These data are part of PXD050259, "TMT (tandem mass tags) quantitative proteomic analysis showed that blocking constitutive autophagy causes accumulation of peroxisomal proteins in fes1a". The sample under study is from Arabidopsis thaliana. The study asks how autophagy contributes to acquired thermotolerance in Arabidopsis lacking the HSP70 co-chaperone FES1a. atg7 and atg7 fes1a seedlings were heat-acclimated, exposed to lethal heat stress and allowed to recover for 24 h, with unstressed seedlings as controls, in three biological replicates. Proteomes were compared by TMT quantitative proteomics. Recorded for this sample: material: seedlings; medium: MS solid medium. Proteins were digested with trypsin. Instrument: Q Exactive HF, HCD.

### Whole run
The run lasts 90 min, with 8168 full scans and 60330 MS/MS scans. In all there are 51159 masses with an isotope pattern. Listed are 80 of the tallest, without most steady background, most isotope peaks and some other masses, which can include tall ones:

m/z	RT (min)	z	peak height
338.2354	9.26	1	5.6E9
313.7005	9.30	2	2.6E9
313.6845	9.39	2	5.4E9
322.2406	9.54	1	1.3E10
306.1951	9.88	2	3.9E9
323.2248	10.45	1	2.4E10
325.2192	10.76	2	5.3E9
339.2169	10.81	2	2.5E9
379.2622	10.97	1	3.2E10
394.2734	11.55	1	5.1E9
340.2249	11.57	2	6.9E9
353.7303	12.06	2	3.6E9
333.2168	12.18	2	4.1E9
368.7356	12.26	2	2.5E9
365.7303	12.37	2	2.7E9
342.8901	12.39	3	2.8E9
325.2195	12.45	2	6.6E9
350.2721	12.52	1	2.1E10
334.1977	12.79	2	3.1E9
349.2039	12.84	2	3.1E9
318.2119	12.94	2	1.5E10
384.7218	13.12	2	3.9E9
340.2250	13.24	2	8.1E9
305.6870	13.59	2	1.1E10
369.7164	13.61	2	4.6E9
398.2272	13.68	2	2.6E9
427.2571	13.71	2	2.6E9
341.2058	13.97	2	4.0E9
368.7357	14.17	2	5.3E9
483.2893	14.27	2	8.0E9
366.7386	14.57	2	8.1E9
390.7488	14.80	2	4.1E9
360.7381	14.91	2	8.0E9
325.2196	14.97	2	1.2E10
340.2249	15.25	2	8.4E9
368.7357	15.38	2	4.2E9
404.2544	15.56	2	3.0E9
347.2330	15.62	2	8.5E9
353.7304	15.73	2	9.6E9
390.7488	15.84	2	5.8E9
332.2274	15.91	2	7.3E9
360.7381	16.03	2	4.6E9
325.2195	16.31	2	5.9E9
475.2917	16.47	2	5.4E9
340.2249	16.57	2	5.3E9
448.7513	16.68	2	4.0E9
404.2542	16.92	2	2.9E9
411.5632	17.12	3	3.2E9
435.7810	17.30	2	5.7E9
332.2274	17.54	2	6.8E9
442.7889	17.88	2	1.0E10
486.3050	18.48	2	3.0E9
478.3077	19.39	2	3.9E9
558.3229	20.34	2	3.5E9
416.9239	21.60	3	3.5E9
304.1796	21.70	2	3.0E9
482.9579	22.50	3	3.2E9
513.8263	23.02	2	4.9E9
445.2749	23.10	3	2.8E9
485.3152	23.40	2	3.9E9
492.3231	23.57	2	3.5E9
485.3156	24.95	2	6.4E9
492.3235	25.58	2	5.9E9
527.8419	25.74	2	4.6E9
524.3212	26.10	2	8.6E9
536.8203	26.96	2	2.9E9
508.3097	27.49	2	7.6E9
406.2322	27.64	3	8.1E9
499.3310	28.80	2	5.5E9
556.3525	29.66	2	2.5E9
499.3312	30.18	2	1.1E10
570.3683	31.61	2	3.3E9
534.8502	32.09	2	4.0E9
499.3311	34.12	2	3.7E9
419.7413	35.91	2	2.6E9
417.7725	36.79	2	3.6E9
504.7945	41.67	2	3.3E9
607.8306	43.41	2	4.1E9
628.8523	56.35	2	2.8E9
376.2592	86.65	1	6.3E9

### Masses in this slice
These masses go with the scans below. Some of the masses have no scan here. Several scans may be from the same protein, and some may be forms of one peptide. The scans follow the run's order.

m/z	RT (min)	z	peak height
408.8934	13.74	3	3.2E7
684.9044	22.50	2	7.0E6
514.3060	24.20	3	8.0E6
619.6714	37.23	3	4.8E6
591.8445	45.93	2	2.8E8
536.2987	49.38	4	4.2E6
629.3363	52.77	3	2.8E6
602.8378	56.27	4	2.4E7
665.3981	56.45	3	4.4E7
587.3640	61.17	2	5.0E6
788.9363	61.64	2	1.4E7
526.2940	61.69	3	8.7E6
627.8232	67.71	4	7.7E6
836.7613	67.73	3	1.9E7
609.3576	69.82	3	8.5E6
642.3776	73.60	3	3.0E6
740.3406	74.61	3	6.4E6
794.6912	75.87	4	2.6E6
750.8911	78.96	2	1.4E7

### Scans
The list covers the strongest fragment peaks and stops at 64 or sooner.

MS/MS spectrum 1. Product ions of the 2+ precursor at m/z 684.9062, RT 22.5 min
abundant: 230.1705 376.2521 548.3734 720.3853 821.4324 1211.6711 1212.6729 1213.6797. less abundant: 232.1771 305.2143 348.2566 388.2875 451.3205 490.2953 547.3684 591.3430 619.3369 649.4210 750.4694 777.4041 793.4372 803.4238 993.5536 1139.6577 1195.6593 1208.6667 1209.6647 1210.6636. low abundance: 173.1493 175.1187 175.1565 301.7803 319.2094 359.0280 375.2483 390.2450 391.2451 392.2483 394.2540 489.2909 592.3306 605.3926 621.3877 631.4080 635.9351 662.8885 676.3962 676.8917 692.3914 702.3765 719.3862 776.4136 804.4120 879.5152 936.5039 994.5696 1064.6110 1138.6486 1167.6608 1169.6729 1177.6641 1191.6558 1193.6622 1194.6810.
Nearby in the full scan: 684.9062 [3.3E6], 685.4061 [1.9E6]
Peptide: [TMTpro]-ANETTPK[TMTpro] (99%)
Fragment matches: y1 451.32, y2 548.37, y3 649.42, y4 750.47, y5 879.52, y6 993.55, b1 376.25, b2 490.30, b3 619.34, b4 720.39, b5 821.43, y3-18 631.41, b4-18 702.38, b5-18 803.42, b5-17 804.41, a1 348.26, a3 591.34, a4 692.39, a5 793.44, p-17(2+) 676.40, intact tag 305.21, p-17(2+) iso1 676.89

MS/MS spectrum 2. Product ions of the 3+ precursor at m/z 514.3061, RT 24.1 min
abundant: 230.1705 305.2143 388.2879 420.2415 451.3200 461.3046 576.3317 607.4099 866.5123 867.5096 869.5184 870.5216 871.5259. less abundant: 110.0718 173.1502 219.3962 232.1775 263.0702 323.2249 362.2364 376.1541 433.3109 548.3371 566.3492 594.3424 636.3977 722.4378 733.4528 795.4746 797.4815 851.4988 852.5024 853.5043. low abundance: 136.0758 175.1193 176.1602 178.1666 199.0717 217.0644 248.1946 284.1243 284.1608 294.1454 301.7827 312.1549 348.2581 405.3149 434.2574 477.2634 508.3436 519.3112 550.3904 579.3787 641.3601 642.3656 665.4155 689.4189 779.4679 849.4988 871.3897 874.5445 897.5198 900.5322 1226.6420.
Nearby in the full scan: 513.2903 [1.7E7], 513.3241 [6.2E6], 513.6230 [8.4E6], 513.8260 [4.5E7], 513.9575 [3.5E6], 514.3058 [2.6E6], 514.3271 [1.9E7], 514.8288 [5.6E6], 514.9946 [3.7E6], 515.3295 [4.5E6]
Peptide: [TMTpro]-DRLGSAWK[TMTpro] (15%) or [TMTpro]-HFLHNHK[TMTpro] (10%)
Another sequence also explains some of the peaks.
Fragment matches under the best match: y1 451.32, y4 795.47, y5 852.50, b1 420.24, b2 576.33, b3 689.42, y1-18 433.31, a2 548.34, intact tag 305.21

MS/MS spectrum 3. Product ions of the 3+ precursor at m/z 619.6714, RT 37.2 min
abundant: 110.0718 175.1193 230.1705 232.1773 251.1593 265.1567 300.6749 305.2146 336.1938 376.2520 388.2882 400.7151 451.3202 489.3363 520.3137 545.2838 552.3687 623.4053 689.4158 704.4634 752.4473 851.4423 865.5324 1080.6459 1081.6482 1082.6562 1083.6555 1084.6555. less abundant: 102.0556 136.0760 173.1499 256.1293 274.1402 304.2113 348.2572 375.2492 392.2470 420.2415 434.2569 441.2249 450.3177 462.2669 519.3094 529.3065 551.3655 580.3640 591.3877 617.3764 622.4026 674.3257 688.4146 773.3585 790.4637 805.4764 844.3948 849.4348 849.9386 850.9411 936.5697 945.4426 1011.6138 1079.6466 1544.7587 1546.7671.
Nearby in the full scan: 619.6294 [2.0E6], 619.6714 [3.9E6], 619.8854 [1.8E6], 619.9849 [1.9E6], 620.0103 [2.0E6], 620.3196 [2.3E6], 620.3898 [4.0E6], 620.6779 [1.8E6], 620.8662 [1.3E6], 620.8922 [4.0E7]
Peptide: [TMTpro]-TSK[TMTpro]EEESPWR (70%)
Fragment matches: y1 175.12, y4 545.28, y5 674.33, y3-17 441.22, b4-17(2+) 519.31, Imm-E 102.06, intact tag 305.21

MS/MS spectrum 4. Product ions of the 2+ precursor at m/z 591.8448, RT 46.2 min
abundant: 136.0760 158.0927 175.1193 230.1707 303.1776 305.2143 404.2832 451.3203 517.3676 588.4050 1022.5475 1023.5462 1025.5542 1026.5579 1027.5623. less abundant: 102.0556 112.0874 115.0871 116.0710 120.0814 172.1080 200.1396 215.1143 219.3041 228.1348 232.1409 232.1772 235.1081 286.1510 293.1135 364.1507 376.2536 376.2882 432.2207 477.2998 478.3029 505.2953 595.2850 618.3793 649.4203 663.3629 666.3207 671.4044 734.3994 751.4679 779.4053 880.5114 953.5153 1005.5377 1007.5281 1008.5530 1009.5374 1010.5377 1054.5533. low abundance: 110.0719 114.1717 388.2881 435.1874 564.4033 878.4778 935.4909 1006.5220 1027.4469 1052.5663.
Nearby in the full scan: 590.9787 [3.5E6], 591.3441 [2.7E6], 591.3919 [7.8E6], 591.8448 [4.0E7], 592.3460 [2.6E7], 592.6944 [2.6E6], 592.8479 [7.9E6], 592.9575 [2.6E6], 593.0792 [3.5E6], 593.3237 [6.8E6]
Peptide: [TMTpro]-VLAYEAGR (99%)
Fragment matches: y1 175.12, y2 232.14, y3 303.18, y4 432.22, y5 595.29, y6 666.32, y7 779.41, b1 404.28, b2 517.37, b3 588.41, b4 751.47, b5 880.51, y1-17 158.09, y2-17 215.11, y3-17 286.15, a1 376.29, internal AYE 364.15, internal AYEA 435.19, Imm-E 102.06, Imm-R-17 112.09, Imm-Y 136.08, intact tag 305.21

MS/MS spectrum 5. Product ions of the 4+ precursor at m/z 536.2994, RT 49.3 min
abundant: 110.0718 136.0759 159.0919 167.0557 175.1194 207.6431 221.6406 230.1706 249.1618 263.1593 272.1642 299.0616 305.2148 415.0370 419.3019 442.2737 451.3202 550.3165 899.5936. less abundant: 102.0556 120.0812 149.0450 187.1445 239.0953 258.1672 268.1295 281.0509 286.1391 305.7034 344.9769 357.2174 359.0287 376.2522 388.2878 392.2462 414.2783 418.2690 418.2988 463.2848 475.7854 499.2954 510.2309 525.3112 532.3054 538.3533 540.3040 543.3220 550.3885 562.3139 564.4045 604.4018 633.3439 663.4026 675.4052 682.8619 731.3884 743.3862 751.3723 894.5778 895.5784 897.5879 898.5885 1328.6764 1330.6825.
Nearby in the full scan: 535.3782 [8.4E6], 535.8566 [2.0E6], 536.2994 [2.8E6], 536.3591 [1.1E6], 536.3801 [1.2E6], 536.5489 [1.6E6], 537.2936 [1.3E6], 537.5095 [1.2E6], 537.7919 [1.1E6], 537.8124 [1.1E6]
Peptide: [TMTpro]-HTLGYWEDEK[TMTpro]VR via the M+1 peak (99%)
Fragment matches: y1 175.12, y4(2+) 418.27, y5(2+) 475.79, y6(2+) 540.30, y7(2+) 633.34, y9(2+) 743.39, b1 442.27, b1(2+) 221.64, b2 543.32, b2(2+) 272.16, b4(2+) 357.22, b2-18 525.31, b2-18(2+) 263.16, a1 414.28, Imm-E 102.06, Imm-H 110.07, Imm-Y 136.08, Imm-W 159.09, intact tag 305.21

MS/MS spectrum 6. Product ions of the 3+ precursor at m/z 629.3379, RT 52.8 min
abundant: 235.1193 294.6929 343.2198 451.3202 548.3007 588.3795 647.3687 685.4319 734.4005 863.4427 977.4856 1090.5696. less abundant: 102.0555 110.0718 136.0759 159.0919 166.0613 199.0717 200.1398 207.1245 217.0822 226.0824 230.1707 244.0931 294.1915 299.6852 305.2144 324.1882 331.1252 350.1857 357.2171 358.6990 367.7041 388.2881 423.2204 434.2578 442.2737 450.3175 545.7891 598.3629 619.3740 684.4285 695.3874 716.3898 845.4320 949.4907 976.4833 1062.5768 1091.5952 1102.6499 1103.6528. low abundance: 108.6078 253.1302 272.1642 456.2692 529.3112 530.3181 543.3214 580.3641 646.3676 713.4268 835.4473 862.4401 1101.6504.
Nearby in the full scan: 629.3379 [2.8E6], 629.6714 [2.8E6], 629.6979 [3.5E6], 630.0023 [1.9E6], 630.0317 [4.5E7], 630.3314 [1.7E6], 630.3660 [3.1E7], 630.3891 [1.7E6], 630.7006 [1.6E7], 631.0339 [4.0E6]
Peptide: [TMTpro]-HTLGYWEDEK[TMTpro] (99%)
Fragment matches: y1 451.32, y2 580.36, y3 695.39, b1 442.27, b2 543.32, b2(2+) 272.16, b4 713.43, b4(2+) 357.22, b6 1062.58, Imm-E 102.06, Imm-H 110.07, Imm-Y 136.08, Imm-W 159.09, intact tag 305.21
Likely interfering peptide: [TMTpro]-ENVSENLIPHK[TMTpro] (3+), giving b2 548.30, y2 588.38, b3 647.37, y3 685.43, b4 734.40, b5 863.44, b6 977.49, b7 1090.57

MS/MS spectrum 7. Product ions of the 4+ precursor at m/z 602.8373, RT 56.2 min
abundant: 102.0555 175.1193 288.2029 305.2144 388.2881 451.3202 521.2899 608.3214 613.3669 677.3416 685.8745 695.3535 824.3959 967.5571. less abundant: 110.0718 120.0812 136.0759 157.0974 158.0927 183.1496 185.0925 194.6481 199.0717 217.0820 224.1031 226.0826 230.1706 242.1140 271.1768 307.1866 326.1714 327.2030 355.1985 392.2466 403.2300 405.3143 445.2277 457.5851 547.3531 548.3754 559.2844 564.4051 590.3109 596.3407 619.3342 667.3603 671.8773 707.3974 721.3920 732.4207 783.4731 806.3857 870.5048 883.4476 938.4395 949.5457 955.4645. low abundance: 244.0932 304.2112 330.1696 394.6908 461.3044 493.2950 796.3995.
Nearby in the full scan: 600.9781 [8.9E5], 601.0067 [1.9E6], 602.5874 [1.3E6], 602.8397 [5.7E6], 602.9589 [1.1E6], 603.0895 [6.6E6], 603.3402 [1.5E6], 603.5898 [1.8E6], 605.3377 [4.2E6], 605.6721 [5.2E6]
Peptide: [TMTpro]-SESSENK[TMTpro]APSGLPIDLR (99%)
Fragment matches: y1 175.12, y2 288.20, y3 403.23, y5 613.37, y5(2+) 307.19, y7 783.47, y8 870.50, y9 967.56, b1 392.25, b2 521.29, b3 608.32, b4 695.35, b5 824.40, b6 938.44, b7(2+) 685.87, b8(2+) 721.39, y1-17 158.09, y2-17 271.18, y5-17 596.34, y9-18 949.55, b3-18 590.31, b4-18 677.34, b5-18 806.39, a2 493.30, a4 667.36, a5 796.40, internal PS-28 157.10, internal PS 185.09, internal ES-18 199.07, internal ES 217.08, internal PSG-18 224.10, internal EN-18 226.08, internal PSG 242.11, internal EN 244.09, internal PID 326.17, internal PSGL 355.20, internal NK[TMTpro] 547.35, Imm-E 102.06, intact tag 305.21

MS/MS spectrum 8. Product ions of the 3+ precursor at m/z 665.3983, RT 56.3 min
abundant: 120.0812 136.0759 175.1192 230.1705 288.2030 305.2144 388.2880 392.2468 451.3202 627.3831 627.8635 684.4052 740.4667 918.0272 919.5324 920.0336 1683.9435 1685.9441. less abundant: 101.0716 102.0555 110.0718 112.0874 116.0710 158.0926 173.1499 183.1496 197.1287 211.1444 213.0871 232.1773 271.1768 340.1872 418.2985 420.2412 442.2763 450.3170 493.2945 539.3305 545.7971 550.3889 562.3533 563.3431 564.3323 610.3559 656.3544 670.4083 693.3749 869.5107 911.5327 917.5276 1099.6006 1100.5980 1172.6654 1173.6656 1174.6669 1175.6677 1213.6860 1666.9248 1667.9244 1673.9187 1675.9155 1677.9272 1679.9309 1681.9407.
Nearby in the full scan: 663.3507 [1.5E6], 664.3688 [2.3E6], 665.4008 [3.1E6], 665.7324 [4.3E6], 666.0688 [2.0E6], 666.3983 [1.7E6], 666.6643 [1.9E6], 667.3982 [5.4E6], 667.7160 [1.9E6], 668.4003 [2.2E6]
Peptide: [TMTpro]-STAEK[TMTpro]EIPIELR (99%)
Fragment matches: y1 175.12, y2 288.20, y5 627.38, y6 740.47, y7 869.51, b1 392.25, b2 493.29, b3 564.33, b4 693.37, b5(2+) 563.34, b6(2+) 627.86, b7(2+) 684.41, y1-17 158.09, y2-17 271.18, y5-17 610.36, internal EIP 340.19, Imm-E 102.06, Imm-R-17 112.09, intact tag 305.21

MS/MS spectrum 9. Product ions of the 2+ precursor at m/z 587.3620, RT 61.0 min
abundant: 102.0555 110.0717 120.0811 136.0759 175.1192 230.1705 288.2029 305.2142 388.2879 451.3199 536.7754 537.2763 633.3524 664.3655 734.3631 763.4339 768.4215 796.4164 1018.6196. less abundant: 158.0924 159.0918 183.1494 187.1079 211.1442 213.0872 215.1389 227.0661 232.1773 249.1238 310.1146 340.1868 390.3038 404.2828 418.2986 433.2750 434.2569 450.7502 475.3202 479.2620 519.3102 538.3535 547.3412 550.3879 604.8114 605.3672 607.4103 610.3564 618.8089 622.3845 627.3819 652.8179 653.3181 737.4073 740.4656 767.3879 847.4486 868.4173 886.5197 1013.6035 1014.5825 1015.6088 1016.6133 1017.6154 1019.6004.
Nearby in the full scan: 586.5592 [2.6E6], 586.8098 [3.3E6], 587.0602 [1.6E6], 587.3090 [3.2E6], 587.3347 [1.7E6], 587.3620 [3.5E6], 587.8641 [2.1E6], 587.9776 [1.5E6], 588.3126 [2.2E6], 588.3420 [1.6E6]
Compared with scan 8, the neutral mass is about 820.46 Da lighter. The peaks in common include scan 8's y1, y2, y5 and y6.
Peptide: [TMTpro]-EIPIELR (75%) or [TMTpro]-ELPIELR (10%)
I/L variants: identical fragment masses.
Fragment matches under the best match: y1 175.12, y2 288.20, y5 627.38, y6 740.47, b1 434.26, b2 547.34, b5 886.52, y1-17 158.09, y5-17 610.36, Imm-E 102.06, intact tag 305.21

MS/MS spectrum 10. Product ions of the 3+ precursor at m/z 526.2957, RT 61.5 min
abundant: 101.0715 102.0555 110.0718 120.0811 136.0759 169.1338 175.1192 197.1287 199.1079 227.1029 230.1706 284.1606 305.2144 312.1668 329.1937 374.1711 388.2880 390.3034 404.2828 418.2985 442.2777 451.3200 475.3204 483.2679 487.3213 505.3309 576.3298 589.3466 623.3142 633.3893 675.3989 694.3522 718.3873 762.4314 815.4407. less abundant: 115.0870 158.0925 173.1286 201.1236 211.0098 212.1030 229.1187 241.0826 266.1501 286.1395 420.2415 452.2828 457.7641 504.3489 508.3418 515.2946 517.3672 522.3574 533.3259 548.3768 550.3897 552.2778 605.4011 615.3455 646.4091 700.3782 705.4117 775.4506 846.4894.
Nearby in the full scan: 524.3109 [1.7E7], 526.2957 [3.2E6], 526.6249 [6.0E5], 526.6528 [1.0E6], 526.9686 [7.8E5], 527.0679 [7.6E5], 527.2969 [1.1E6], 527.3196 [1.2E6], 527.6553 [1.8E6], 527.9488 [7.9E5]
Peptide: [TMTpro]-LSQEPEFLPGR (99%)
Fragment matches: y1 175.12, y3 329.19, y4 442.28, y5 589.35, y6 718.39, y7 815.44, b1 418.30, b2 505.33, b3 633.39, b4 762.43, y1-17 158.09, y3-17 312.17, y6-18 700.38, b2-18 487.32, a1 390.30, internal PEF 374.17, Imm-Q 101.07, Imm-E 102.06, Imm-F 120.08, intact tag 305.21
Likely interfering peptide: [TMTpro]-DLLEAHIPPGGR (3+), giving y5 483.27, b2 533.33, b3 646.41, b4 775.45, b5 846.49

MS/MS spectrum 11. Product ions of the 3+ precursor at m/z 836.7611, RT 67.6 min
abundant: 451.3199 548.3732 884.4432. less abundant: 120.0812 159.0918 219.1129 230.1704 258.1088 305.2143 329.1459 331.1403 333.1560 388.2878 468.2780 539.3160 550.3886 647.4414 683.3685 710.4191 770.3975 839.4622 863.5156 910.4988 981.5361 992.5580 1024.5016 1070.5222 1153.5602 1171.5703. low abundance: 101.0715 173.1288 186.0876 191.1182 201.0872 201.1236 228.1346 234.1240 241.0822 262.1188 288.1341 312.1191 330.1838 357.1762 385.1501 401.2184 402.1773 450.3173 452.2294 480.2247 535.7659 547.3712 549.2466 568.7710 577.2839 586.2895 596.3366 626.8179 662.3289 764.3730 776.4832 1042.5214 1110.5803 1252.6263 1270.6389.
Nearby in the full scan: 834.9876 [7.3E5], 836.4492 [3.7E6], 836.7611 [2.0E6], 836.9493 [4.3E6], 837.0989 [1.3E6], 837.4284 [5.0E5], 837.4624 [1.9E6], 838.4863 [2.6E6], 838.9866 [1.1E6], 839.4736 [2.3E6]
Peptide: [TMTpro]-YAGSSNWTVQEAAEC[Carbamidomethyl]VK[TMTpro] (99%)
Fragment matches: y1 451.32, y2 550.39, y3 710.42, y4 839.46, y5 910.50, y6 981.54, y7 1110.58, b1 468.28, b2 539.32, b3 596.34, b4 683.37, b5 770.40, b6 884.44, b7 1070.52, b8 1171.57, b9 1270.64, b8-18 1153.56, b9-18 1252.63, a7 1042.52, internal QEA 329.15, internal VQE 357.18, internal NWT 402.18, Imm-Q 101.07, Imm-W 159.09, intact tag 305.21

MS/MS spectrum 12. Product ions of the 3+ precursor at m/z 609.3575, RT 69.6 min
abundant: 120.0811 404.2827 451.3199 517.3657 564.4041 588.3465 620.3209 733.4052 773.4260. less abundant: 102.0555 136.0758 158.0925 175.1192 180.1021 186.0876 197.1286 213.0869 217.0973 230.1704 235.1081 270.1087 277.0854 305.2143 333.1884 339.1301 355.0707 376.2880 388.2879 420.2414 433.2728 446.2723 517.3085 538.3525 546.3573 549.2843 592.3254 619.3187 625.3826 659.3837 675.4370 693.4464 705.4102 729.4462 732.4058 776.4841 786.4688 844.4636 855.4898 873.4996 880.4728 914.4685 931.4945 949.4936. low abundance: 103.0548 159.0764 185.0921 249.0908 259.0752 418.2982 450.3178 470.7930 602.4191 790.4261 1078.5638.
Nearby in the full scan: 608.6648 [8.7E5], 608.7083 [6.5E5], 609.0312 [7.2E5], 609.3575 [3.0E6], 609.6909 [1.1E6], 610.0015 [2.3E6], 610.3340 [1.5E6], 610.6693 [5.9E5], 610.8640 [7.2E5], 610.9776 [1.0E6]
Peptide: [TMTpro]-VLPDGSLM[Oxidation]EIK[TMTpro] (99%)
Fragment matches: y1 451.32, y2 564.40, y3 693.45, b1 404.28, b2 517.37, b4 729.45, b5 786.47, b6 873.50, y3-18 675.44, y4-64 776.48, b6-18 855.49, a1 376.29, internal PDG 270.11, Imm-E 102.06, intact tag 305.21

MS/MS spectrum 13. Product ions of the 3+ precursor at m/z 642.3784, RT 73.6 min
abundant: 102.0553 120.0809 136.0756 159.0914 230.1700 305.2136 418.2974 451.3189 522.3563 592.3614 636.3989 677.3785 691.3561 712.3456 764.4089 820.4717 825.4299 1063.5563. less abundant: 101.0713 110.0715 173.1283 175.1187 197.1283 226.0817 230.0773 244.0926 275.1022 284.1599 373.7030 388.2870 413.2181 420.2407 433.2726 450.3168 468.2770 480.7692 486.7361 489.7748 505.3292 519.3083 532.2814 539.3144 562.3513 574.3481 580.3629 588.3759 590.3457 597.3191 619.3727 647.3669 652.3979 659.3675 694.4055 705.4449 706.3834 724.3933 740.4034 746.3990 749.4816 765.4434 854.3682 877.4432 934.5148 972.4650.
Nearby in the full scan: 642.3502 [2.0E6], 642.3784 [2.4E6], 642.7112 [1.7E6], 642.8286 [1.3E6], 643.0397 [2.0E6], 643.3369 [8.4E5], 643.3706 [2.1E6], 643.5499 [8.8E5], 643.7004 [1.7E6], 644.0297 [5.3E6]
Peptide: [TMTpro]-ISSIDNEIINAK[TMTpro] (99%)
Fragment matches: y1 451.32, y2 522.36, y3 636.40, y4 749.48, b1 418.30, b2 505.33, b3 592.36, b4 705.44, b5 820.47, b6 934.51, b7 1063.56, y3-17 619.37, b3-18 574.35, Imm-E 102.06, intact tag 305.21

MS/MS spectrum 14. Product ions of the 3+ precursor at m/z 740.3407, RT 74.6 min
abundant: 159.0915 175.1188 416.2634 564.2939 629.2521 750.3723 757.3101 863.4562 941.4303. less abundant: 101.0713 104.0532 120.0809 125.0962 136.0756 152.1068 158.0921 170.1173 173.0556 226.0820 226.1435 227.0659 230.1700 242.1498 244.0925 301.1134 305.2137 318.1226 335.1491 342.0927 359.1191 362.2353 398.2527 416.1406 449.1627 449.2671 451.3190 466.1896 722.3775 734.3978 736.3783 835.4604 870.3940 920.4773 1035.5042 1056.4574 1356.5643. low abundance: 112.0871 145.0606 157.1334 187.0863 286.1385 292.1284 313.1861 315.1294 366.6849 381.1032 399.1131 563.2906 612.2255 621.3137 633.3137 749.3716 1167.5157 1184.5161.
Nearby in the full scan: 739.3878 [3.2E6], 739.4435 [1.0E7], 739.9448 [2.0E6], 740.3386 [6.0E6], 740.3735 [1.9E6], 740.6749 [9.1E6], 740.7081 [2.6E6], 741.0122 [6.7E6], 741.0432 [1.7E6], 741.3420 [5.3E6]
Peptide: [TMTpro]-GSDWLGDQDAIQYMC[Carbamidomethyl]R (99%)
Fragment matches: y1 175.12, y2 335.15, y3 466.19, y4 629.25, y4(2+) 315.13, y5 757.31, y6 870.39, y7 941.43, y8 1056.46, y9 1184.52, y11 1356.56, b1 362.24, b2 449.27, b3 564.29, b4 750.37, b5 863.46, b6 920.48, b7 1035.50, y1-17 158.09, y2-17 318.12, y3-17 449.16, y4-17 612.23, a4 722.38, a5 835.46, internal GD-28 145.06, internal GD 173.06, internal IQ 242.15, internal DQ 244.09, internal LGD 286.14, internal QY 292.13, internal GDQ 301.11, internal AIQ 313.19, internal DQD 359.12, internal GDQD 416.14, Imm-Q 101.07, Imm-M 104.05, Imm-R-17 112.09, Imm-Y 136.08, Imm-W 159.09, intact tag 305.21

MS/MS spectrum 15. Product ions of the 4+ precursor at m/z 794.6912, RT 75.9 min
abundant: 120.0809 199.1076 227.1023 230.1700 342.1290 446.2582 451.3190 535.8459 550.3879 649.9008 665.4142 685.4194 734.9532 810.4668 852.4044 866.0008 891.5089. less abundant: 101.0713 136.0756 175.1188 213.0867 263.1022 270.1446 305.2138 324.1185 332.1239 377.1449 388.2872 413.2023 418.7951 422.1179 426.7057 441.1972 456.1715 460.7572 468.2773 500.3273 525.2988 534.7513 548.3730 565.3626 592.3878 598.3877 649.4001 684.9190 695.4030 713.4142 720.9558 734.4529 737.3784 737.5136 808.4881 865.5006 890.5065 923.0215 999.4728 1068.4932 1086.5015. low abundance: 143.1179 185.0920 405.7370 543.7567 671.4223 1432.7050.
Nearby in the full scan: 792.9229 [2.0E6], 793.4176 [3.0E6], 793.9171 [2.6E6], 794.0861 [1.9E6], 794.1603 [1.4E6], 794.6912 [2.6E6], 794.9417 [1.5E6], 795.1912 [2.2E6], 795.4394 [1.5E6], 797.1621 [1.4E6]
Peptide: [TMTpro]-K[TMTpro]VYALDAVFDNPEDVPEDVK[TMTpro] (99%)
Fragment matches: y1 451.32, y2 550.39, y3 665.41, y5 891.51, y5(2+) 446.26, b1 737.51, b2(2+) 418.80, b3(2+) 500.33, b4(2+) 535.85, b5(2+) 592.39, b6(2+) 649.90, b7(2+) 685.42, b8(2+) 734.95, b9(2+) 808.49, b10(2+) 866.00, b11(2+) 923.02, internal PE-28 199.11, internal PE 227.10, internal FD 263.10, internal PED-18 324.12, internal PED 342.13, internal FDN 377.14, internal PEDV 441.20, internal DNPE 456.17, Imm-F 120.08, Imm-Y 136.08, intact tag 305.21

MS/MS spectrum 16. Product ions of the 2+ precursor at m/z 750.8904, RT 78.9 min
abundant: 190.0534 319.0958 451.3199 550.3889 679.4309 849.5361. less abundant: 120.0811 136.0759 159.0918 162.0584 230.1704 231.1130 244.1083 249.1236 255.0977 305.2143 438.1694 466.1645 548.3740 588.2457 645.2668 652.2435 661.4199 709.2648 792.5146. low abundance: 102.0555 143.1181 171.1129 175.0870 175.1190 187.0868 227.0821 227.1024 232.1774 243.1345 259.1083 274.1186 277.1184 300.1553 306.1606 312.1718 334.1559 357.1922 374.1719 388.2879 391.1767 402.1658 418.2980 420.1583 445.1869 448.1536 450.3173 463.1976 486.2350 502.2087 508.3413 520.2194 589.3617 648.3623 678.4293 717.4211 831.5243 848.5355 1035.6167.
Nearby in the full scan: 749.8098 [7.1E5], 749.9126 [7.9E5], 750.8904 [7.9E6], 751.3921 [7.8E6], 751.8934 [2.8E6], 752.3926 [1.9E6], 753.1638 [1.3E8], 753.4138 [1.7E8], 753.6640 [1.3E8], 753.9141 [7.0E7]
Peptide: [Acetyl]-M[Oxidation]EFWGIEVK[TMTpro] (99%)
Fragment matches: y1 451.32, y2 550.39, y3 679.43, y4 792.51, y5 849.54, y6 1035.62, b1 190.05, b2 319.10, b3 466.16, b4 652.24, b5 709.26, y3-18 661.42, y5-18 831.52, b2-64 255.10, b3-64 402.17, b3-18 448.15, b4-64 588.25, b5-64 645.27, a1 162.06, a3 438.17, internal GI-28 143.12, internal GI 171.11, internal IE 243.13, internal WG 244.11, internal EF-28 249.12, internal EF-18 259.11, internal EF 277.12, internal GIE 300.16, internal FW-28 306.16, internal FW 334.16, internal WGI 357.19, internal FWG 391.18, internal EFW-18 445.19, internal EFW 463.20, internal WGIE 486.24, internal EFWG 520.22, Imm-E 102.06, Imm-F 120.08, Imm-W 159.09, intact tag 305.21

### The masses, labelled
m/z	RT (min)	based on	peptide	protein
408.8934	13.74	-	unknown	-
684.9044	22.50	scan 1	[TMTpro]-ANETTPK[TMTpro]	HDT1
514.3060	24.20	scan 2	[TMTpro]-DRLGSAWK[TMTpro] (only a guess)	-
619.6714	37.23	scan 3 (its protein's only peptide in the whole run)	[TMTpro]-TSK[TMTpro]EEESPWR (uncertain)	hypothetical protein (A0A384LJJ6), if the peptide is right (rests on one peptide)
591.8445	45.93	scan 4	[TMTpro]-VLAYEAGR	MOD1
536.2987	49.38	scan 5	[TMTpro]-HTLGYWEDEK[TMTpro]VR via the M+1 peak	SDH1-1
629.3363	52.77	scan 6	[TMTpro]-HTLGYWEDEK[TMTpro]	SDH1-1
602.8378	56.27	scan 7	[TMTpro]-SESSENK[TMTpro]APSGLPIDLR	MOD1
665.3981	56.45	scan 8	[TMTpro]-STAEK[TMTpro]EIPIELR	3-hydroxyacyl-[acyl-carrier-protein] dehydratase (Q9LX13)
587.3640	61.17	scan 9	[TMTpro]-EIPIELR (I or L uncertain)	3-hydroxyacyl-[acyl-carrier-protein] dehydratase (Q9LX13)
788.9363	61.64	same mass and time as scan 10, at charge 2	[TMTpro]-LSQEPEFLPGR	At1g72550
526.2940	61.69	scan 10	[TMTpro]-LSQEPEFLPGR	At1g72550
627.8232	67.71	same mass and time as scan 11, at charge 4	[TMTpro]-YAGSSNWTVQEAAEC[Carbamidomethyl]VK[TMTpro]	MOD1
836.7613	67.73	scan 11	[TMTpro]-YAGSSNWTVQEAAEC[Carbamidomethyl]VK[TMTpro]	MOD1
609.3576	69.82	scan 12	[TMTpro]-VLPDGSLM[Oxidation]EIK[TMTpro]	MOD1
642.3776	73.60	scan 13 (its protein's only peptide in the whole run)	[TMTpro]-ISSIDNEIINAK[TMTpro]	GRF-type domain-containing protein (A0MFS3) (rests on one peptide)
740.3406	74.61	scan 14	[TMTpro]-GSDWLGDQDAIQYMC[Carbamidomethyl]R	SDH1-1 (or a close relative)
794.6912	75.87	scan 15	[TMTpro]-K[TMTpro]VYALDAVFDNPEDVPEDVK[TMTpro]	MOD1
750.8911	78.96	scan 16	[Acetyl]-M[Oxidation]EFWGIEVK[TMTpro]	HDT1

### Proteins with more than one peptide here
- Scans 1 and 16: 2 peptides of Histone deacetylase HDT1 (HDT1, Q9FVE6). These scans cover residues 1-9 and 175-181 of its 245 residues.
- Scans 4, 7, 11, 12 and 15: 5 peptides of Enoyl-[acyl-carrier-protein] reductase [NADH], chloroplastic (MOD1, Q9SLA8). These scans cover residues 77-93, 149-179, 184-200 and 291-298 of its 390 residues.
- Scans 5, 6 and 14: 3 peptides of Succinate dehydrogenase [ubiquinone] flavoprotein subunit 1, mitochondrial (SDH1-1, O82663). These scans cover residues 117-132 and 598-609 of its 634 residues. 1 of the peptides could also come from a close relative.
- Scans 8 and 9: 2 peptides of 3-hydroxyacyl-[acyl-carrier-protein] dehydratase (At5g10160, Q9LX13). These scans cover residues 56-67 of its 219 residues.